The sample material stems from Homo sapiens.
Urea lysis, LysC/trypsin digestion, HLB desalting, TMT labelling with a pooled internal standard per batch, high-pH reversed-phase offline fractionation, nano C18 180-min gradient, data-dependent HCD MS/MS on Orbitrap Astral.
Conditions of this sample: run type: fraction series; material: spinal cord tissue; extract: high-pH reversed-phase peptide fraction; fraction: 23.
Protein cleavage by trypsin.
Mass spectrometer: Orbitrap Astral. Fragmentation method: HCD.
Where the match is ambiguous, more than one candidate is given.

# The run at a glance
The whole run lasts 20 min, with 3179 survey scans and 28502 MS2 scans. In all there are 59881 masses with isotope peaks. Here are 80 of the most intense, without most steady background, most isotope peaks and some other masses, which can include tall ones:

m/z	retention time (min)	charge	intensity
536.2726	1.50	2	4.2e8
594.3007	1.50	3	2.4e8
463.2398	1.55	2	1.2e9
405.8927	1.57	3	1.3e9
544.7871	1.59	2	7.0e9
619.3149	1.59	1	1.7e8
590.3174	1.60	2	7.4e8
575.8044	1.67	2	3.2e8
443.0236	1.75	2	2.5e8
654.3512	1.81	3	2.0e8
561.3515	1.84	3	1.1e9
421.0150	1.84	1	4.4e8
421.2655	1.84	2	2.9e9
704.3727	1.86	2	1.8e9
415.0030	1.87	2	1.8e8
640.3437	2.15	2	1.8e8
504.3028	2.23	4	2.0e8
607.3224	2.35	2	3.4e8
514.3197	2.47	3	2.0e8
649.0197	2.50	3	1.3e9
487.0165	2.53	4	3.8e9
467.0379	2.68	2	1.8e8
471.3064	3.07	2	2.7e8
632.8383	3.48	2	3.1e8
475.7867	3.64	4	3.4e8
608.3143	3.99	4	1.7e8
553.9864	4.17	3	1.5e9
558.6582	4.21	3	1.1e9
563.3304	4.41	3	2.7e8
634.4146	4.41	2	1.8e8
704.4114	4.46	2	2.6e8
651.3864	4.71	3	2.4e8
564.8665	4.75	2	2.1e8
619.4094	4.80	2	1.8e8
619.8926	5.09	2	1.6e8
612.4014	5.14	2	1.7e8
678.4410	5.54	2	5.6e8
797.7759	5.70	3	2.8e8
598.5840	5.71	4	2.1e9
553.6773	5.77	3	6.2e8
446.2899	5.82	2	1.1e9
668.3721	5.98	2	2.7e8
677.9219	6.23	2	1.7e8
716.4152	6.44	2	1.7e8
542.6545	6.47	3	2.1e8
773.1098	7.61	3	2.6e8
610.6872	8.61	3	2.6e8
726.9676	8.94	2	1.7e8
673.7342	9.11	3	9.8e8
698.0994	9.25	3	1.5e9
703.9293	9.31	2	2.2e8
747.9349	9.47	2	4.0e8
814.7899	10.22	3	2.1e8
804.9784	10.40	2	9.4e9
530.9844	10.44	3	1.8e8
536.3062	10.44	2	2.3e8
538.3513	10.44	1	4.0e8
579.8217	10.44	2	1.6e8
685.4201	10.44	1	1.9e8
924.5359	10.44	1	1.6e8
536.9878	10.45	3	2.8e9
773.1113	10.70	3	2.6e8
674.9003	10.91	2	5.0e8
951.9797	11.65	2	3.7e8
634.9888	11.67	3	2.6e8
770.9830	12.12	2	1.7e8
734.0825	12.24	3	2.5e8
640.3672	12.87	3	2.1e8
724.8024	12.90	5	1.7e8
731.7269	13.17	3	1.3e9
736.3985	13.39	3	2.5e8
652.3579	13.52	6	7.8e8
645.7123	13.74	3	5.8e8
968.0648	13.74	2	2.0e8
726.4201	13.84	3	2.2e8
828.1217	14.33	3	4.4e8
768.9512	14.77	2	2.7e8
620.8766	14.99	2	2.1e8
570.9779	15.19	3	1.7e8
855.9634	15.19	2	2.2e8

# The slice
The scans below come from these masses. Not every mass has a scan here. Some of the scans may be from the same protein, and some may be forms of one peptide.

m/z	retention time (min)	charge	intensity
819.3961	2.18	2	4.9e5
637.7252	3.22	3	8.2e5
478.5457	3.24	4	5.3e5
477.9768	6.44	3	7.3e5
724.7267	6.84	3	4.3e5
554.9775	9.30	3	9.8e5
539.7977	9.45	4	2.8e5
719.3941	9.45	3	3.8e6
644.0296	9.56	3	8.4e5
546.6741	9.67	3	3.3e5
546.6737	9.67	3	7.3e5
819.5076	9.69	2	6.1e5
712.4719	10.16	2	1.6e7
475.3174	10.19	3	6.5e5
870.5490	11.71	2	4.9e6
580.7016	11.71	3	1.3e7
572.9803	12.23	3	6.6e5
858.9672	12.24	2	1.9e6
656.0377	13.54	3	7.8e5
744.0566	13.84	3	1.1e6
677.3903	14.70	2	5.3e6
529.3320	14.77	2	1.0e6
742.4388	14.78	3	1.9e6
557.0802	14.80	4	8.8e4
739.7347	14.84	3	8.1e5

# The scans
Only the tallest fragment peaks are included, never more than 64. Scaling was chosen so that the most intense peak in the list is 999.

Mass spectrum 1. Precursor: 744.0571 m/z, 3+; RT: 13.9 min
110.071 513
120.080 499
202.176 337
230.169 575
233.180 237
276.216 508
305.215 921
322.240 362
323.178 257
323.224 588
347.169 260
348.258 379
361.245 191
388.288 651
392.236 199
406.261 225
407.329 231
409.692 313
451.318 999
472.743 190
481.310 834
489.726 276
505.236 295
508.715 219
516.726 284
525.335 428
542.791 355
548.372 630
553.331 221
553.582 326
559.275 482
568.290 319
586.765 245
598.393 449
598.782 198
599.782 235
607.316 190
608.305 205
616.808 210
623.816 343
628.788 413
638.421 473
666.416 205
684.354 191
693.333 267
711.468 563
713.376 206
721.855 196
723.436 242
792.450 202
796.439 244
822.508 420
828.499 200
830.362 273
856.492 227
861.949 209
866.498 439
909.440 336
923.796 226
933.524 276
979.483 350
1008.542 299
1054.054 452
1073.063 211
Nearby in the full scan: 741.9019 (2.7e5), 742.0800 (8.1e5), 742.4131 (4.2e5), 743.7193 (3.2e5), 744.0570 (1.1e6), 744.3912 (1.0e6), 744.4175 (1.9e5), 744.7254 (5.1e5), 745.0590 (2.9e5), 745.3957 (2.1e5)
Possible sequences: unknown

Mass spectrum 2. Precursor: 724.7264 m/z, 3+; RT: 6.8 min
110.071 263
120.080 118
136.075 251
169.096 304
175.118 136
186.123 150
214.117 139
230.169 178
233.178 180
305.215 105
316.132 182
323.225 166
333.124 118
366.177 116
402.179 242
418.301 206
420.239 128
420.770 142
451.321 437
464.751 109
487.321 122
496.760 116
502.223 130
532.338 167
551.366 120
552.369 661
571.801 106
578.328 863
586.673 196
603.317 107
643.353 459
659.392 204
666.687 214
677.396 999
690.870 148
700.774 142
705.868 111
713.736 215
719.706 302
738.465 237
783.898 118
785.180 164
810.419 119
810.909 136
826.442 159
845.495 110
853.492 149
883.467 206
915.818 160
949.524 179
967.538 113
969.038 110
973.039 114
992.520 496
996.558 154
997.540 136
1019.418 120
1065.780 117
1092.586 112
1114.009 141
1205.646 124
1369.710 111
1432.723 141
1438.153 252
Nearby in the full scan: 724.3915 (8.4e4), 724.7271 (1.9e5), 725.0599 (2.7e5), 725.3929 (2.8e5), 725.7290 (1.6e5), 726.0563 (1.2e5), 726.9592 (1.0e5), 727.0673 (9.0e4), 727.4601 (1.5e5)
Possible sequences:
1) (+304.21)-LC(+57.02)VPAM(+15.99)NVNDSVTK(+304.21) (99%)
Source protein: S-adenosylhomocysteine hydrolase-like protein 1 (AHCYL1, O43865) (or a close relative)
Annotated peaks: {"b3": 677.396, "b2": 578.328, "y2": 552.369, "b6": 992.520, "y1": 451.321, "y4": 738.465, "b1": 418.301, "b3-H2O": 659.392, "int(PAM(+15.99))": 316.132, "y6-H2O": 949.524, "y5": 853.492, "y10-H2O^2": 690.870, "b8": 1205.646, "int(AM(+15.99)N)": 333.124, "y6": 967.538, "b5": 845.495, "whole tag": 305.215}

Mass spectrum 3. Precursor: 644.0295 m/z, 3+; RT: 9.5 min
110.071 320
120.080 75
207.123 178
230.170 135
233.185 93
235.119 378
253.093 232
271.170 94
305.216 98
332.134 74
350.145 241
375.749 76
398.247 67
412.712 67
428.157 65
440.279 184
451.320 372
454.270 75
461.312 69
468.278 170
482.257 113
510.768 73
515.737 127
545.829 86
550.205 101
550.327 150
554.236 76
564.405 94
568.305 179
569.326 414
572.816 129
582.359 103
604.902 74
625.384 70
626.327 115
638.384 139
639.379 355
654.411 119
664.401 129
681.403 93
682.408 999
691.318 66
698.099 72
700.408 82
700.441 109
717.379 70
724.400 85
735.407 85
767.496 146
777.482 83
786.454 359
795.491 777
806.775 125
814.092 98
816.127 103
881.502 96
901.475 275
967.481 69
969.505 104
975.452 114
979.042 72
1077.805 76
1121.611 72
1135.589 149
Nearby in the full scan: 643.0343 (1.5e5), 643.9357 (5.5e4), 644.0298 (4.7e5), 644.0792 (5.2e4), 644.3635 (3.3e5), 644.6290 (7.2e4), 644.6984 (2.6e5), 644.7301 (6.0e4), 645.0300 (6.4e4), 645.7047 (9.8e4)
Possible sequences:
1) (+304.21)-YTLIPHDFGMK(+304.21) (99%)
Source protein: Poly [ADP-ribose] polymerase 1 (PARP1, P09874)
Annotated peaks: {"b3": 682.408, "b4": 795.491, "b2": 569.326, "int(PH)": 235.119, "y1": 451.320, "y4": 786.454, "y3": 639.379, "imm. H": 110.071, "y5": 901.475, "int(PHD)": 350.145, "int(HD)": 253.093, "a1": 440.279, "int(PH-CO)": 207.123, "b1": 468.278, "y7": 1135.589, "a4": 767.496, "b3-H2O": 664.401, "b7^2": 572.816, "a3": 654.411, "y2": 582.359, "whole tag": 305.216, "b4-H2O": 777.482, "int(PHDFG)": 554.236, "imm. F": 120.080, "y6-H2O^2": 510.768}

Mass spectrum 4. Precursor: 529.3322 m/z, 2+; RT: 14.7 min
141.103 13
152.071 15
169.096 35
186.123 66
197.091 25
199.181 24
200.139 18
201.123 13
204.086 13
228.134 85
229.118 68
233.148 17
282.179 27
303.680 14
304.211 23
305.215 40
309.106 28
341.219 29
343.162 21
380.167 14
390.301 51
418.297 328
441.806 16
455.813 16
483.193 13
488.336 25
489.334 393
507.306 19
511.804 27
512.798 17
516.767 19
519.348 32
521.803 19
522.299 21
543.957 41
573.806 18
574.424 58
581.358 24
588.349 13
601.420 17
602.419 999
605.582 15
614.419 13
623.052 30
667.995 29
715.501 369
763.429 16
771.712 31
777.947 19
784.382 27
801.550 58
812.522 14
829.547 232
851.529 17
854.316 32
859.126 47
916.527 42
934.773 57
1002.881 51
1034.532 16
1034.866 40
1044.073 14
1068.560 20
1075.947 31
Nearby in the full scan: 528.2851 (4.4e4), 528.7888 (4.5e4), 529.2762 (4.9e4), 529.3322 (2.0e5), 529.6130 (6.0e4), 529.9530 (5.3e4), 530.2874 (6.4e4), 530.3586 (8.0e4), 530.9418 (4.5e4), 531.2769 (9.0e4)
Possible sequences: no reliable match

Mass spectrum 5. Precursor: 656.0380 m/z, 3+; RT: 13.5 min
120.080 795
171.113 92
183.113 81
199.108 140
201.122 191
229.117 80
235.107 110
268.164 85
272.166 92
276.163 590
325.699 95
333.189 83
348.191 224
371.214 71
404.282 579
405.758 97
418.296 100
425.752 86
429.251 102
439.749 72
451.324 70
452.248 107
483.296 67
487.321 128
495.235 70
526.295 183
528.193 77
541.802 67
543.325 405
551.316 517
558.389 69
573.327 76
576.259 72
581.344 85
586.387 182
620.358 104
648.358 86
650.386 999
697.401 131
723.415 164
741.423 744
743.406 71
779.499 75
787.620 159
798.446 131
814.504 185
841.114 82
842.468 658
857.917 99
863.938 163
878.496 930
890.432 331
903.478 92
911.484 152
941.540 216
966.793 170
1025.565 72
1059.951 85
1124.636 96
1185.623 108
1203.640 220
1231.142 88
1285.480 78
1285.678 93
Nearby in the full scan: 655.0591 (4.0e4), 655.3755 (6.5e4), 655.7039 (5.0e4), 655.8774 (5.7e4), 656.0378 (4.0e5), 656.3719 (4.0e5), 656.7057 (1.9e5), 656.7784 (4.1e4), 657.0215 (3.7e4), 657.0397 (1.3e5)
Possible sequences:
1) (+304.21)-VM(+15.99)VLDFVTPTPLGTR (99%)
Source protein: Thioredoxin reductase 1, cytoplasmic (TXNRD1, Q16881)
Annotated peaks: {"b3": 650.386, "b5": 878.496, "imm. F": 120.080, "y7": 741.423, "y8": 842.468, "y2": 276.163, "b1": 404.282, "b2": 551.316, "y5": 543.325, "int(FVT)": 348.191, "y11": 1203.640, "y9": 941.540, "int(VT)": 201.122, "y5-NH3": 526.295, "b3-CH4SO": 586.387, "y7-H2O": 723.415, "int(TP)": 199.108, "b2-CH4SO": 487.321, "y11-H2O": 1185.623, "y4-NH3": 429.251, "b7": 1124.636, "y5^2": 272.166, "int(LG)": 171.113, "int(PLG)": 268.164, "y3": 333.189, "int(VT-H2O)": 183.113, "int(LD)": 229.117, "b6": 1025.565, "y7^2": 371.214}

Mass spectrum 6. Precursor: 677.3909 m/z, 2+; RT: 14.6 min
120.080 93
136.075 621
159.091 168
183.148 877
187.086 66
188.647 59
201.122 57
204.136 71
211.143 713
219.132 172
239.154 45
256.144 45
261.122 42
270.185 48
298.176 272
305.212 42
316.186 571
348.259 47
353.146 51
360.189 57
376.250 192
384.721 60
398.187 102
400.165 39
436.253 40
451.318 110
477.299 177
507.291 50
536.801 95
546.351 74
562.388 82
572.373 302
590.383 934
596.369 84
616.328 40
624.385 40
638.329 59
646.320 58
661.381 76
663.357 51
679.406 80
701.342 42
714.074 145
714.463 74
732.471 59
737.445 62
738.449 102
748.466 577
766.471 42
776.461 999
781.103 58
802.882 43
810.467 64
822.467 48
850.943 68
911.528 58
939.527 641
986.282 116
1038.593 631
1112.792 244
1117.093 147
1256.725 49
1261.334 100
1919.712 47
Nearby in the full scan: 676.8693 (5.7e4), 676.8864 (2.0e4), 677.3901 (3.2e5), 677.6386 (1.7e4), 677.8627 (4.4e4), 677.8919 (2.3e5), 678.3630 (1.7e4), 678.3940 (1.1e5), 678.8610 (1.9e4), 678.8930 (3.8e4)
Possible sequences:
1) (+304.21)-ATLWYVPLS (99%)
Source protein: Cytosolic acyl coenzyme A thioester hydrolase (ACOT7, O00154)
Annotated peaks: {"b4": 776.461, "b3": 590.383, "int(PL-CO)": 183.148, "int(PL)": 211.143, "b5": 939.527, "b6": 1038.593, "imm. Y": 136.075, "a4": 748.466, "y3": 316.186, "b3-H2O": 572.373, "y3-H2O": 298.176, "b1": 376.250, "b2": 477.299, "y2": 219.132, "imm. W": 159.091, "a3": 562.388, "a5": 911.528, "int(YVP)": 360.189, "y2-H2O": 201.122, "a1": 348.259, "whole tag": 305.212}

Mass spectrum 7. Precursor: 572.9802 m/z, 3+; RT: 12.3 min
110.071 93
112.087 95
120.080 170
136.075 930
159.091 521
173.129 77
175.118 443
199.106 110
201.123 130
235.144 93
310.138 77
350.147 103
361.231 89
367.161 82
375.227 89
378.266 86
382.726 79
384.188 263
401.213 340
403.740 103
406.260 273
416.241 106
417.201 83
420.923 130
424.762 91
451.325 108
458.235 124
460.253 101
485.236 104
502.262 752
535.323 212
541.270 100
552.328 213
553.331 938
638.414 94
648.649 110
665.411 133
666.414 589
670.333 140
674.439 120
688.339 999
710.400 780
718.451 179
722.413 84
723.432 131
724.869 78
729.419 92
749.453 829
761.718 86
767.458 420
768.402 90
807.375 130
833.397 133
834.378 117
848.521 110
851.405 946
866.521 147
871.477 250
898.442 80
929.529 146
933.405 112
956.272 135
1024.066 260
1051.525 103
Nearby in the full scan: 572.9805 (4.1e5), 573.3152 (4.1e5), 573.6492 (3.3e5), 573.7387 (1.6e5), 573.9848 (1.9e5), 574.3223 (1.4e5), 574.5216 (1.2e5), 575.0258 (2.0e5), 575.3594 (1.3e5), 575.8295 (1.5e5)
Possible sequences:
1) (+304.21)-TFLTVYWTPER (99%)
Source protein: Intercellular adhesion molecule 1 (ICAM1, P05362)
Annotated peaks: {"y5": 688.339, "y6": 851.405, "b2": 553.331, "imm. Y": 136.075, "b4-H2O": 749.453, "y4": 502.262, "b3": 666.414, "imm. W": 159.091, "y1": 175.118, "b4": 767.458, "y3": 401.213, "b1": 406.260, "y3-NH3": 384.188, "b2-H2O": 535.323, "imm. F": 120.080, "b5": 866.521, "y5-H2O": 670.333, "y6-H2O": 833.397, "int(TV)": 201.123, "y6-NH3": 834.378, "b5-H2O": 848.521, "int(TP)": 199.106, "y4-NH3": 485.236, "int(YW)": 350.147, "y8": 1051.525, "imm. R-NH3": 112.087, "a3": 638.414, "a1": 378.266, "y6-H2O^2": 417.201, "int(TV-CO)": 173.129}

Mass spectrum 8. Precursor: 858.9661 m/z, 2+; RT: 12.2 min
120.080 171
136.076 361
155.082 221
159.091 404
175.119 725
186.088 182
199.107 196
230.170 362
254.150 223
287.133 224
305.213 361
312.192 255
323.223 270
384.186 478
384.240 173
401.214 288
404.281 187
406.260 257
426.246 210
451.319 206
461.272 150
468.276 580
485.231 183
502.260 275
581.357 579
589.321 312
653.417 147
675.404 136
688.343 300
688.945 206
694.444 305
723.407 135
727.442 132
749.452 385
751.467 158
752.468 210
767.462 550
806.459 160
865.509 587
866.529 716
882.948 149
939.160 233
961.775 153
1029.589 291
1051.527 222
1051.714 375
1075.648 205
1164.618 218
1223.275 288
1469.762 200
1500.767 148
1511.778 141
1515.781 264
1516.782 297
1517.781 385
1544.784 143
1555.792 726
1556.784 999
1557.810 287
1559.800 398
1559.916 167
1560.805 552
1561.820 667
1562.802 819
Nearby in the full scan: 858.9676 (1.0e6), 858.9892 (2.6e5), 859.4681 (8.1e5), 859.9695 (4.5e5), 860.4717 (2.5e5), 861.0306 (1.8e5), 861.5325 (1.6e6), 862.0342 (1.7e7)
The same neutral mass as scan 7, in a different charge state and at about the same time. The peaks in common include that scan's b1, b4, b5, y1, y3, y4, y5 and y8.
Possible sequences:
1) (+304.21)-TFLTVYWTPER (99%)
Source protein: Intercellular adhesion molecule 1 (ICAM1, P05362)
Annotated peaks: {"y1": 175.119, "b5": 866.529, "b4": 767.462, "y3-NH3": 384.186, "imm. W": 159.091, "b4-H2O": 749.452, "whole tag": 305.213, "imm. Y": 136.076, "y5": 688.343, "b6": 1029.589, "y3": 401.214, "y4": 502.260, "b1": 406.260, "y2-NH3": 287.133, "y8": 1051.527, "y9": 1164.618, "y4-NH3": 485.231, "imm. F": 120.080, "int(FLTV)": 461.272}

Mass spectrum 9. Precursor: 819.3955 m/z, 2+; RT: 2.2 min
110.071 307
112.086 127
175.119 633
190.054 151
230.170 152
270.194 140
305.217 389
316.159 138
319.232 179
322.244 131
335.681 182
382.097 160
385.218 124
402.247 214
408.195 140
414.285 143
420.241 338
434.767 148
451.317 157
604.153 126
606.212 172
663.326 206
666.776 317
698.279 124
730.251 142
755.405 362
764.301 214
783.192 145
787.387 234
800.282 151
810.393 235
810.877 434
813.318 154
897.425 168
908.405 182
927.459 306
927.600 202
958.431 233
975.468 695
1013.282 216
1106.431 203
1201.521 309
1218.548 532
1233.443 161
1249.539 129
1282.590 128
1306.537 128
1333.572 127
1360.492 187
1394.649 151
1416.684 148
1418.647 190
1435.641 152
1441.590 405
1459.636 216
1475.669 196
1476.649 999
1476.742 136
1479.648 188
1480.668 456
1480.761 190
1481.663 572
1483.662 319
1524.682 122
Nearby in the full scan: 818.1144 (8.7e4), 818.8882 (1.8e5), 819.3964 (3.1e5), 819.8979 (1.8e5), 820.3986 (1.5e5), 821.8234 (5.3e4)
Possible sequences:
1) (+304.21)-DQDNMQAELNR (98%)
Source protein: Kinesin-1 heavy chain (KIF5B, P33176)
Annotated peaks: {"y8": 975.468, "y1": 175.119, "y10": 1218.548, "p-NH3^2": 810.877, "b1": 420.241, "y10-NH3": 1201.521, "p-H2O^2": 810.393, "y8-NH3": 958.431, "y3": 402.247, "b3": 663.326, "b5": 908.405, "imm. R-NH3": 112.086, "y3-NH3": 385.218}

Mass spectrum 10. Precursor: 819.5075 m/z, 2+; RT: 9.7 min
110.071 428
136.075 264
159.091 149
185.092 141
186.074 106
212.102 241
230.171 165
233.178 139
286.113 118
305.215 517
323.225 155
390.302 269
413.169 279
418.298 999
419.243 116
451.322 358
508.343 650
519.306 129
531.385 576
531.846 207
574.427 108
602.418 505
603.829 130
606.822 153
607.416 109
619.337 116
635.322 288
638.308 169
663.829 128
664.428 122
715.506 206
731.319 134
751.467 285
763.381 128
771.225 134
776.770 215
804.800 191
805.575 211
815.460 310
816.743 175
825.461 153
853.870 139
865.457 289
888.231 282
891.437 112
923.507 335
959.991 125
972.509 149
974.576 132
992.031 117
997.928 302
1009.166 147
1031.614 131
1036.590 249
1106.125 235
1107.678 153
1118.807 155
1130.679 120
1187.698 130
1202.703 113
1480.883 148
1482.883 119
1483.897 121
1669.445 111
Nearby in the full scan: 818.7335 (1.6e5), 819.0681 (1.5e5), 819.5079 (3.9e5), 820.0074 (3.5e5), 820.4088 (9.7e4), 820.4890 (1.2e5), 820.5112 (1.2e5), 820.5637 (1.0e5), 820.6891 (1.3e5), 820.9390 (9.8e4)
Possible sequences:
1) (+304.21)-LLALGDSGVGK(+304.21) (99%)
Source protein: Ras-related protein Rab-27B (RAB27B, O00194)
Annotated peaks: {"b1": 418.298, "y2": 508.343, "b2": 531.385, "whole tag": 305.215, "b3": 602.418, "y1": 451.322, "y7": 923.507, "y5": 751.467, "a1": 390.302, "y8": 1036.590, "b4": 715.506, "b7": 974.576, "b8": 1031.614, "b10": 1187.698, "y4": 664.428, "b9": 1130.679, "y10-H2O": 1202.703, "y3": 607.416, "a3": 574.427}

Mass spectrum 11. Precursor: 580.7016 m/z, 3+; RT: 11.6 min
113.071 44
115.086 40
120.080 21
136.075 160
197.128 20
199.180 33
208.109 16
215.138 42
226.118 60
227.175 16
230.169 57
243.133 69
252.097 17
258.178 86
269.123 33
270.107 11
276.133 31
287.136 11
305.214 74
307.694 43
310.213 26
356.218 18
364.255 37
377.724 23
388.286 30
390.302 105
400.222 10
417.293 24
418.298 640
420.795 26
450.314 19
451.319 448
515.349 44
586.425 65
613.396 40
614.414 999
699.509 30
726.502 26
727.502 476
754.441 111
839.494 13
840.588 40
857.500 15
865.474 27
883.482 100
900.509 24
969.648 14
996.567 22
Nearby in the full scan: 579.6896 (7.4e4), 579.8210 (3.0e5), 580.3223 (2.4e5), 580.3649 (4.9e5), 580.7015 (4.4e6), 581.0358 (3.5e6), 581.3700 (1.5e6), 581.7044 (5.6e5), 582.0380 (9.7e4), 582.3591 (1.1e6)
Possible sequences:
1) (+304.21)-IPVIIER(+0.98)YK(+304.21) (90%)
Source protein: Microtubule-associated protein 1 light chain 3 beta 2 (MAP1LC3B2, A6NCE7) (or a close relative)
Annotated peaks: {"b3": 614.414, "b1": 418.298, "b4": 727.502, "y1": 451.319, "imm. Y": 136.075, "y3-NH3": 754.441, "a1": 390.302, "y4-NH3": 883.482, "whole tag": 305.214, "int(IE)": 243.133, "a3": 586.425, "b2": 515.349, "y2^2": 307.694, "int(IE-CO)": 215.138, "b5": 840.588, "int(ER(+0.98)-H2O)": 269.123, "int(II-CO)": 199.180, "a4": 699.509, "int(PVI)": 310.213, "y4": 900.509, "y3-NH3^2": 377.724, "y5-NH3": 996.567, "int(PV)": 197.128, "int(IIE)": 356.218, "int(II)": 227.175, "int(ER(+0.98))": 287.136, "int(IER(+0.98))": 400.222}

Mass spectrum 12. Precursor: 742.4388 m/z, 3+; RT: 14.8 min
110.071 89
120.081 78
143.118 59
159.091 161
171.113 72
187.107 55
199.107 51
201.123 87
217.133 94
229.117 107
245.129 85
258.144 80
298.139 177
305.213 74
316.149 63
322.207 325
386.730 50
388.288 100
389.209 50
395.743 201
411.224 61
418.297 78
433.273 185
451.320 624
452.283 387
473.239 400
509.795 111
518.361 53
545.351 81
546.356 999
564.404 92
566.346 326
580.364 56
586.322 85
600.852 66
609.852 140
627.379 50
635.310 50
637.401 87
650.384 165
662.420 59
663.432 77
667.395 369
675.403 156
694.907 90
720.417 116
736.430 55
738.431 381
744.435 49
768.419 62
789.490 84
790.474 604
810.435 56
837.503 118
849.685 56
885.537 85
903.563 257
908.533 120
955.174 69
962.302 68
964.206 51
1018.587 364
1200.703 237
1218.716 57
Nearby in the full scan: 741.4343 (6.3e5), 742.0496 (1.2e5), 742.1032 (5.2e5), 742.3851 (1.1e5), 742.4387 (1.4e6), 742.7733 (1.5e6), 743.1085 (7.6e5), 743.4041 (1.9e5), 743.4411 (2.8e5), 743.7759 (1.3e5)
Possible sequences:
1) (+304.21)-QLPFIDISVAVATDK(+304.21) (99%)
Source protein: Pyruvate dehydrogenase protein X component, mitochondrial (PDHX, O00330)
Annotated peaks: {"b2": 546.356, "y1": 451.320, "b4": 790.474, "int(PFID)": 473.239, "y4": 738.431, "y3": 667.395, "b6": 1018.587, "y2": 566.346, "b5": 903.563, "b8-H2O": 1200.703, "b1": 433.273, "int(DIS-H2O)": 298.139, "y6": 908.533, "y5": 837.503, "y4-H2O": 720.417, "int(ID)": 229.117, "int(PF-CO)": 217.133, "int(IS)": 201.123, "int(PFIDI)": 586.322, "int(PF)": 245.129, "int(SVA)": 258.144, "imm. F": 120.081, "whole tag": 305.213, "int(VA)": 171.113, "int(DIS)": 316.149, "int(VA-CO)": 143.118, "b8": 1218.716, "int(SV)": 187.107, "p-H2O^3": 736.430, "a2": 518.361}

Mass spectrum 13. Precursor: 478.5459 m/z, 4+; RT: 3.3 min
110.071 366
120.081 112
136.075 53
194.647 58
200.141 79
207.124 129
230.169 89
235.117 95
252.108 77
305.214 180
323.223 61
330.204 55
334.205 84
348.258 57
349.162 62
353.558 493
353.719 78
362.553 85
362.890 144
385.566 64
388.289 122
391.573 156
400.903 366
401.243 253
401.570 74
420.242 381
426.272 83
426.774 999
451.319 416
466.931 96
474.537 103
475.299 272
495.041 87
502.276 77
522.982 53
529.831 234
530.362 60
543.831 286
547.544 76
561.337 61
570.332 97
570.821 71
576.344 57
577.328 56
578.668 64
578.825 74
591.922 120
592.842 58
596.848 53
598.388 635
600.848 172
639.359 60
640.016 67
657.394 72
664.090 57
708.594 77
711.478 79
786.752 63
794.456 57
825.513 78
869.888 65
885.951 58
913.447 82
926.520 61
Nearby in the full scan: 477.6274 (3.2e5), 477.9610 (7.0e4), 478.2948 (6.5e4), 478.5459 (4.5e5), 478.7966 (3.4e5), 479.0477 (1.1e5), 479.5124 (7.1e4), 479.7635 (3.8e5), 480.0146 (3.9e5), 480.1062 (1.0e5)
Possible sequences:
1) (+304.21)-DK(+304.21)PHNIFK(+304.21) (99%)
Source protein: DnaJ homolog subfamily B member 1 (DNAJB1, P25685)
Annotated peaks: {"b2^2": 426.774, "y2": 598.388, "y1": 451.319, "b1": 420.242, "b5^3": 400.903, "imm. H": 110.071, "b4^2": 543.831, "b3^2": 475.299, "whole tag": 305.214, "b5^2": 600.848, "b4^3": 362.890, "int(PH-CO)": 207.124, "imm. F": 120.081, "int(PH)": 235.117, "y3": 711.478, "y4": 825.513, "int(HN)": 252.108, "b6^2": 657.394, "int(PHN)": 349.162, "int(K(+304.21)P)": 530.362}

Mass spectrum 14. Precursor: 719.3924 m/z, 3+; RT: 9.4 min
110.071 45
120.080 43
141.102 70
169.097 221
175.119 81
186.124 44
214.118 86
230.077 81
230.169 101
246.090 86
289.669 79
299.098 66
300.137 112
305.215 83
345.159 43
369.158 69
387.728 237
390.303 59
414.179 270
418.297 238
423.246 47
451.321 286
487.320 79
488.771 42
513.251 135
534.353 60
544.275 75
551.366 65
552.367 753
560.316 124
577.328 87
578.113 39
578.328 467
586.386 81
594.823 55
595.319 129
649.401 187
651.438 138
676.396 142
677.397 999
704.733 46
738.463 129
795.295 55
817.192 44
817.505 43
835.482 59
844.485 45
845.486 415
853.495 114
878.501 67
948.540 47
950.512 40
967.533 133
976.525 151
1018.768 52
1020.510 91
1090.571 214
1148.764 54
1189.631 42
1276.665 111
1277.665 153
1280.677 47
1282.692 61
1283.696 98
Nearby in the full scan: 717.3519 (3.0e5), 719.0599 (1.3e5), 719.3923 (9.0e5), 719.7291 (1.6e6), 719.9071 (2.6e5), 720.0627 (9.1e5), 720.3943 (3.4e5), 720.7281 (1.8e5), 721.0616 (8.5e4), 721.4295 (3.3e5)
Compared with scan 2, this peptide measures about 16.00 Da lighter. Recurring here: that scan's b2, b3, b5, y1, y2, y4, y5 and y6. Moved by the same mass: that scan's b6 to 976.525, b8 to 1189.631.
Possible sequences:
1) (+304.21)-LC(+57.02)VPAMNVNDSVTK(+304.21) (99%)
Source protein: S-adenosylhomocysteine hydrolase-like protein 1 (AHCYL1, O43865) (or a close relative)
Annotated peaks: {"b3": 677.397, "y2": 552.367, "b2": 578.328, "b5": 845.486, "y1": 451.321, "int(PAMN)": 414.179, "b1": 418.297, "int(PA)": 169.097, "b7": 1090.571, "a3": 649.401, "b6": 976.525, "y3": 651.438, "int(PAMNV)": 513.251, "y6": 967.533, "y4": 738.463, "b2-H2O": 560.316, "y5": 853.495, "int(PAM)": 300.137, "int(NV)": 214.118, "int(MN)": 246.090, "whole tag": 305.215, "int(ND)": 230.077, "int(PA-CO)": 141.102, "y2-H2O": 534.353, "a1": 390.303, "y5-H2O": 835.482, "int(NV-CO)": 186.124, "int(MNV)": 345.159, "b8": 1189.631, "y6-NH3": 950.512}

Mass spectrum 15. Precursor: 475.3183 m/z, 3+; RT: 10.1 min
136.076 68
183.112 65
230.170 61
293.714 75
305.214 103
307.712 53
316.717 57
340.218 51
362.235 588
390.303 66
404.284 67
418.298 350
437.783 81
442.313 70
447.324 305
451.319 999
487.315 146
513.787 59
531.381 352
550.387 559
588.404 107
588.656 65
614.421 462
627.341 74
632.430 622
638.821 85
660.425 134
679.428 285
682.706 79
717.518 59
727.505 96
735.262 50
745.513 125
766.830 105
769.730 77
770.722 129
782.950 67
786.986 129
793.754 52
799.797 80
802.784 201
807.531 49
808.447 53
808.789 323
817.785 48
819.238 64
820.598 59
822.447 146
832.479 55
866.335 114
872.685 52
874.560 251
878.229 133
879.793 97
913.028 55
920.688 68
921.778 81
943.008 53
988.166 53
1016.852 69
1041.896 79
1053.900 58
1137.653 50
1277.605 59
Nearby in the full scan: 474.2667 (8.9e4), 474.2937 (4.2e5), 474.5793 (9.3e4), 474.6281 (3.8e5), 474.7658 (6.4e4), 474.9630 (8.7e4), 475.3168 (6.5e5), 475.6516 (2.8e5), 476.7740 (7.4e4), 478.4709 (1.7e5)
Possible sequences:
1) (+304.21)-ILTIEVK(+304.21) (98%)
Source protein: DnaJ homolog subfamily B member 1 (DNAJB1, P25685)
Annotated peaks: {"y1": 451.319, "b3": 632.430, "y2": 550.387, "b3-H2O": 614.421, "b2": 531.381, "b1": 418.298, "y3": 679.428, "b5": 874.560, "b4": 745.513, "whole tag": 305.214, "b4-H2O": 727.505, "a1": 390.303, "a4": 717.518, "y3^2": 340.218}

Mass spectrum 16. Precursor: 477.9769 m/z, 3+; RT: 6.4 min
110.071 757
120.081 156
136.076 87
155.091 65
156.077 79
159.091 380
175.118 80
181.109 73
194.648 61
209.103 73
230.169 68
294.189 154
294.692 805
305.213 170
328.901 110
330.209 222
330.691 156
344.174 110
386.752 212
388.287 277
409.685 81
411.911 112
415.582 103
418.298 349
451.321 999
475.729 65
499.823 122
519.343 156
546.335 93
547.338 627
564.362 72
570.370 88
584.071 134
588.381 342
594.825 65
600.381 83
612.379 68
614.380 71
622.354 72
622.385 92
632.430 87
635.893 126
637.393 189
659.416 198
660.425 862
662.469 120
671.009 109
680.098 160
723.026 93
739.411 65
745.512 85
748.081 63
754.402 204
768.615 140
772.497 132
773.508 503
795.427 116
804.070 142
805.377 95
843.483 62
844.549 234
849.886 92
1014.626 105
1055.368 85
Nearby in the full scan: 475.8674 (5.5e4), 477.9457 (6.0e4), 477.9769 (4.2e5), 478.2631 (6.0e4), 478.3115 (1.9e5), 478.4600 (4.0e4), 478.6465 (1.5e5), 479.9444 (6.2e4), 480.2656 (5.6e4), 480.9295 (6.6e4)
Possible sequences:
1) (+304.21)-IELLAHK(+304.21) (99%)
Source protein: Sialate O-acetylesterase (SIAE, Q9HAT2)
Annotated peaks: {"y1": 451.321, "b3": 660.425, "y2^2": 294.692, "imm. H": 110.071, "b2": 547.338, "b4": 773.508, "b1": 418.298, "y2": 588.381, "b5": 844.549, "y3^2": 330.209, "y4^2": 386.752, "y3": 659.416, "whole tag": 305.213, "a2": 519.343, "y4": 772.497, "y6": 1014.626, "y2-H2O": 570.370, "a3": 632.430, "a4": 745.512, "int(AH-CO)": 181.109, "int(AH)": 209.103}

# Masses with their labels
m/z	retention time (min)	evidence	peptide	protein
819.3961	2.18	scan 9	(+304.21)-DQDNMQAELNR	KIF5B
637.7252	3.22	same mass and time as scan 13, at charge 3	(+304.21)-DK(+304.21)PHNIFK(+304.21)	DNAJB1
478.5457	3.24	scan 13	(+304.21)-DK(+304.21)PHNIFK(+304.21)	DNAJB1
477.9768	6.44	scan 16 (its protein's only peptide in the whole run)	(+304.21)-IELLAHK(+304.21)	SIAE (rests on one peptide)
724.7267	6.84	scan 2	(+304.21)-LC(+57.02)VPAM(+15.99)NVNDSVTK(+304.21)	AHCYL1 (or a close relative)
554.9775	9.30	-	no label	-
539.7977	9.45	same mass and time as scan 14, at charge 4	(+304.21)-LC(+57.02)VPAMNVNDSVTK(+304.21)	AHCYL1 (or a close relative)
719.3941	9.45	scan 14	(+304.21)-LC(+57.02)VPAMNVNDSVTK(+304.21)	AHCYL1 (or a close relative)
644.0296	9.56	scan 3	(+304.21)-YTLIPHDFGMK(+304.21)	PARP1
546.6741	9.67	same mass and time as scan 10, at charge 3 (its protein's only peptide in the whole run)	(+304.21)-LLALGDSGVGK(+304.21)	RAB27B (rests on one peptide)
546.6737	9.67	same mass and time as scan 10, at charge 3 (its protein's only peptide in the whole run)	(+304.21)-LLALGDSGVGK(+304.21)	RAB27B (rests on one peptide)
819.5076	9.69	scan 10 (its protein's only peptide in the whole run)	(+304.21)-LLALGDSGVGK(+304.21)	RAB27B (rests on one peptide)
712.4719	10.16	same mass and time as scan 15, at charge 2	(+304.21)-ILTIEVK(+304.21)	DNAJB1
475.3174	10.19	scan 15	(+304.21)-ILTIEVK(+304.21)	DNAJB1
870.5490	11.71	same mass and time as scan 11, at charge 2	(+304.21)-IPVIIER(+0.98)YK(+304.21)	MAP1LC3B2 (or a close relative)
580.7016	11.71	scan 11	(+304.21)-IPVIIER(+0.98)YK(+304.21)	MAP1LC3B2 (or a close relative)
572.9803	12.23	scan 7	(+304.21)-TFLTVYWTPER	ICAM1
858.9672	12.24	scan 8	(+304.21)-TFLTVYWTPER	ICAM1
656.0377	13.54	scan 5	(+304.21)-VM(+15.99)VLDFVTPTPLGTR	TXNRD1
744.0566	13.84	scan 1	no label	-
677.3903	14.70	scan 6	(+304.21)-ATLWYVPLS	ACOT7
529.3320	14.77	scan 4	no label	-
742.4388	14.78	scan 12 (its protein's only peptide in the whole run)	(+304.21)-QLPFIDISVAVATDK(+304.21)	PDHX (rests on one peptide)
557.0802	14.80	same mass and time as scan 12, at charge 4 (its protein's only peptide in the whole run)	(+304.21)-QLPFIDISVAVATDK(+304.21)	PDHX (rests on one peptide)
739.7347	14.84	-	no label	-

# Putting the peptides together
- Scans 13 and 15: 2 peptides of DnaJ homolog subfamily B member 1 (DNAJB1, P25685). These scans cover residues 203-209 and 241-248 of its 340 residues.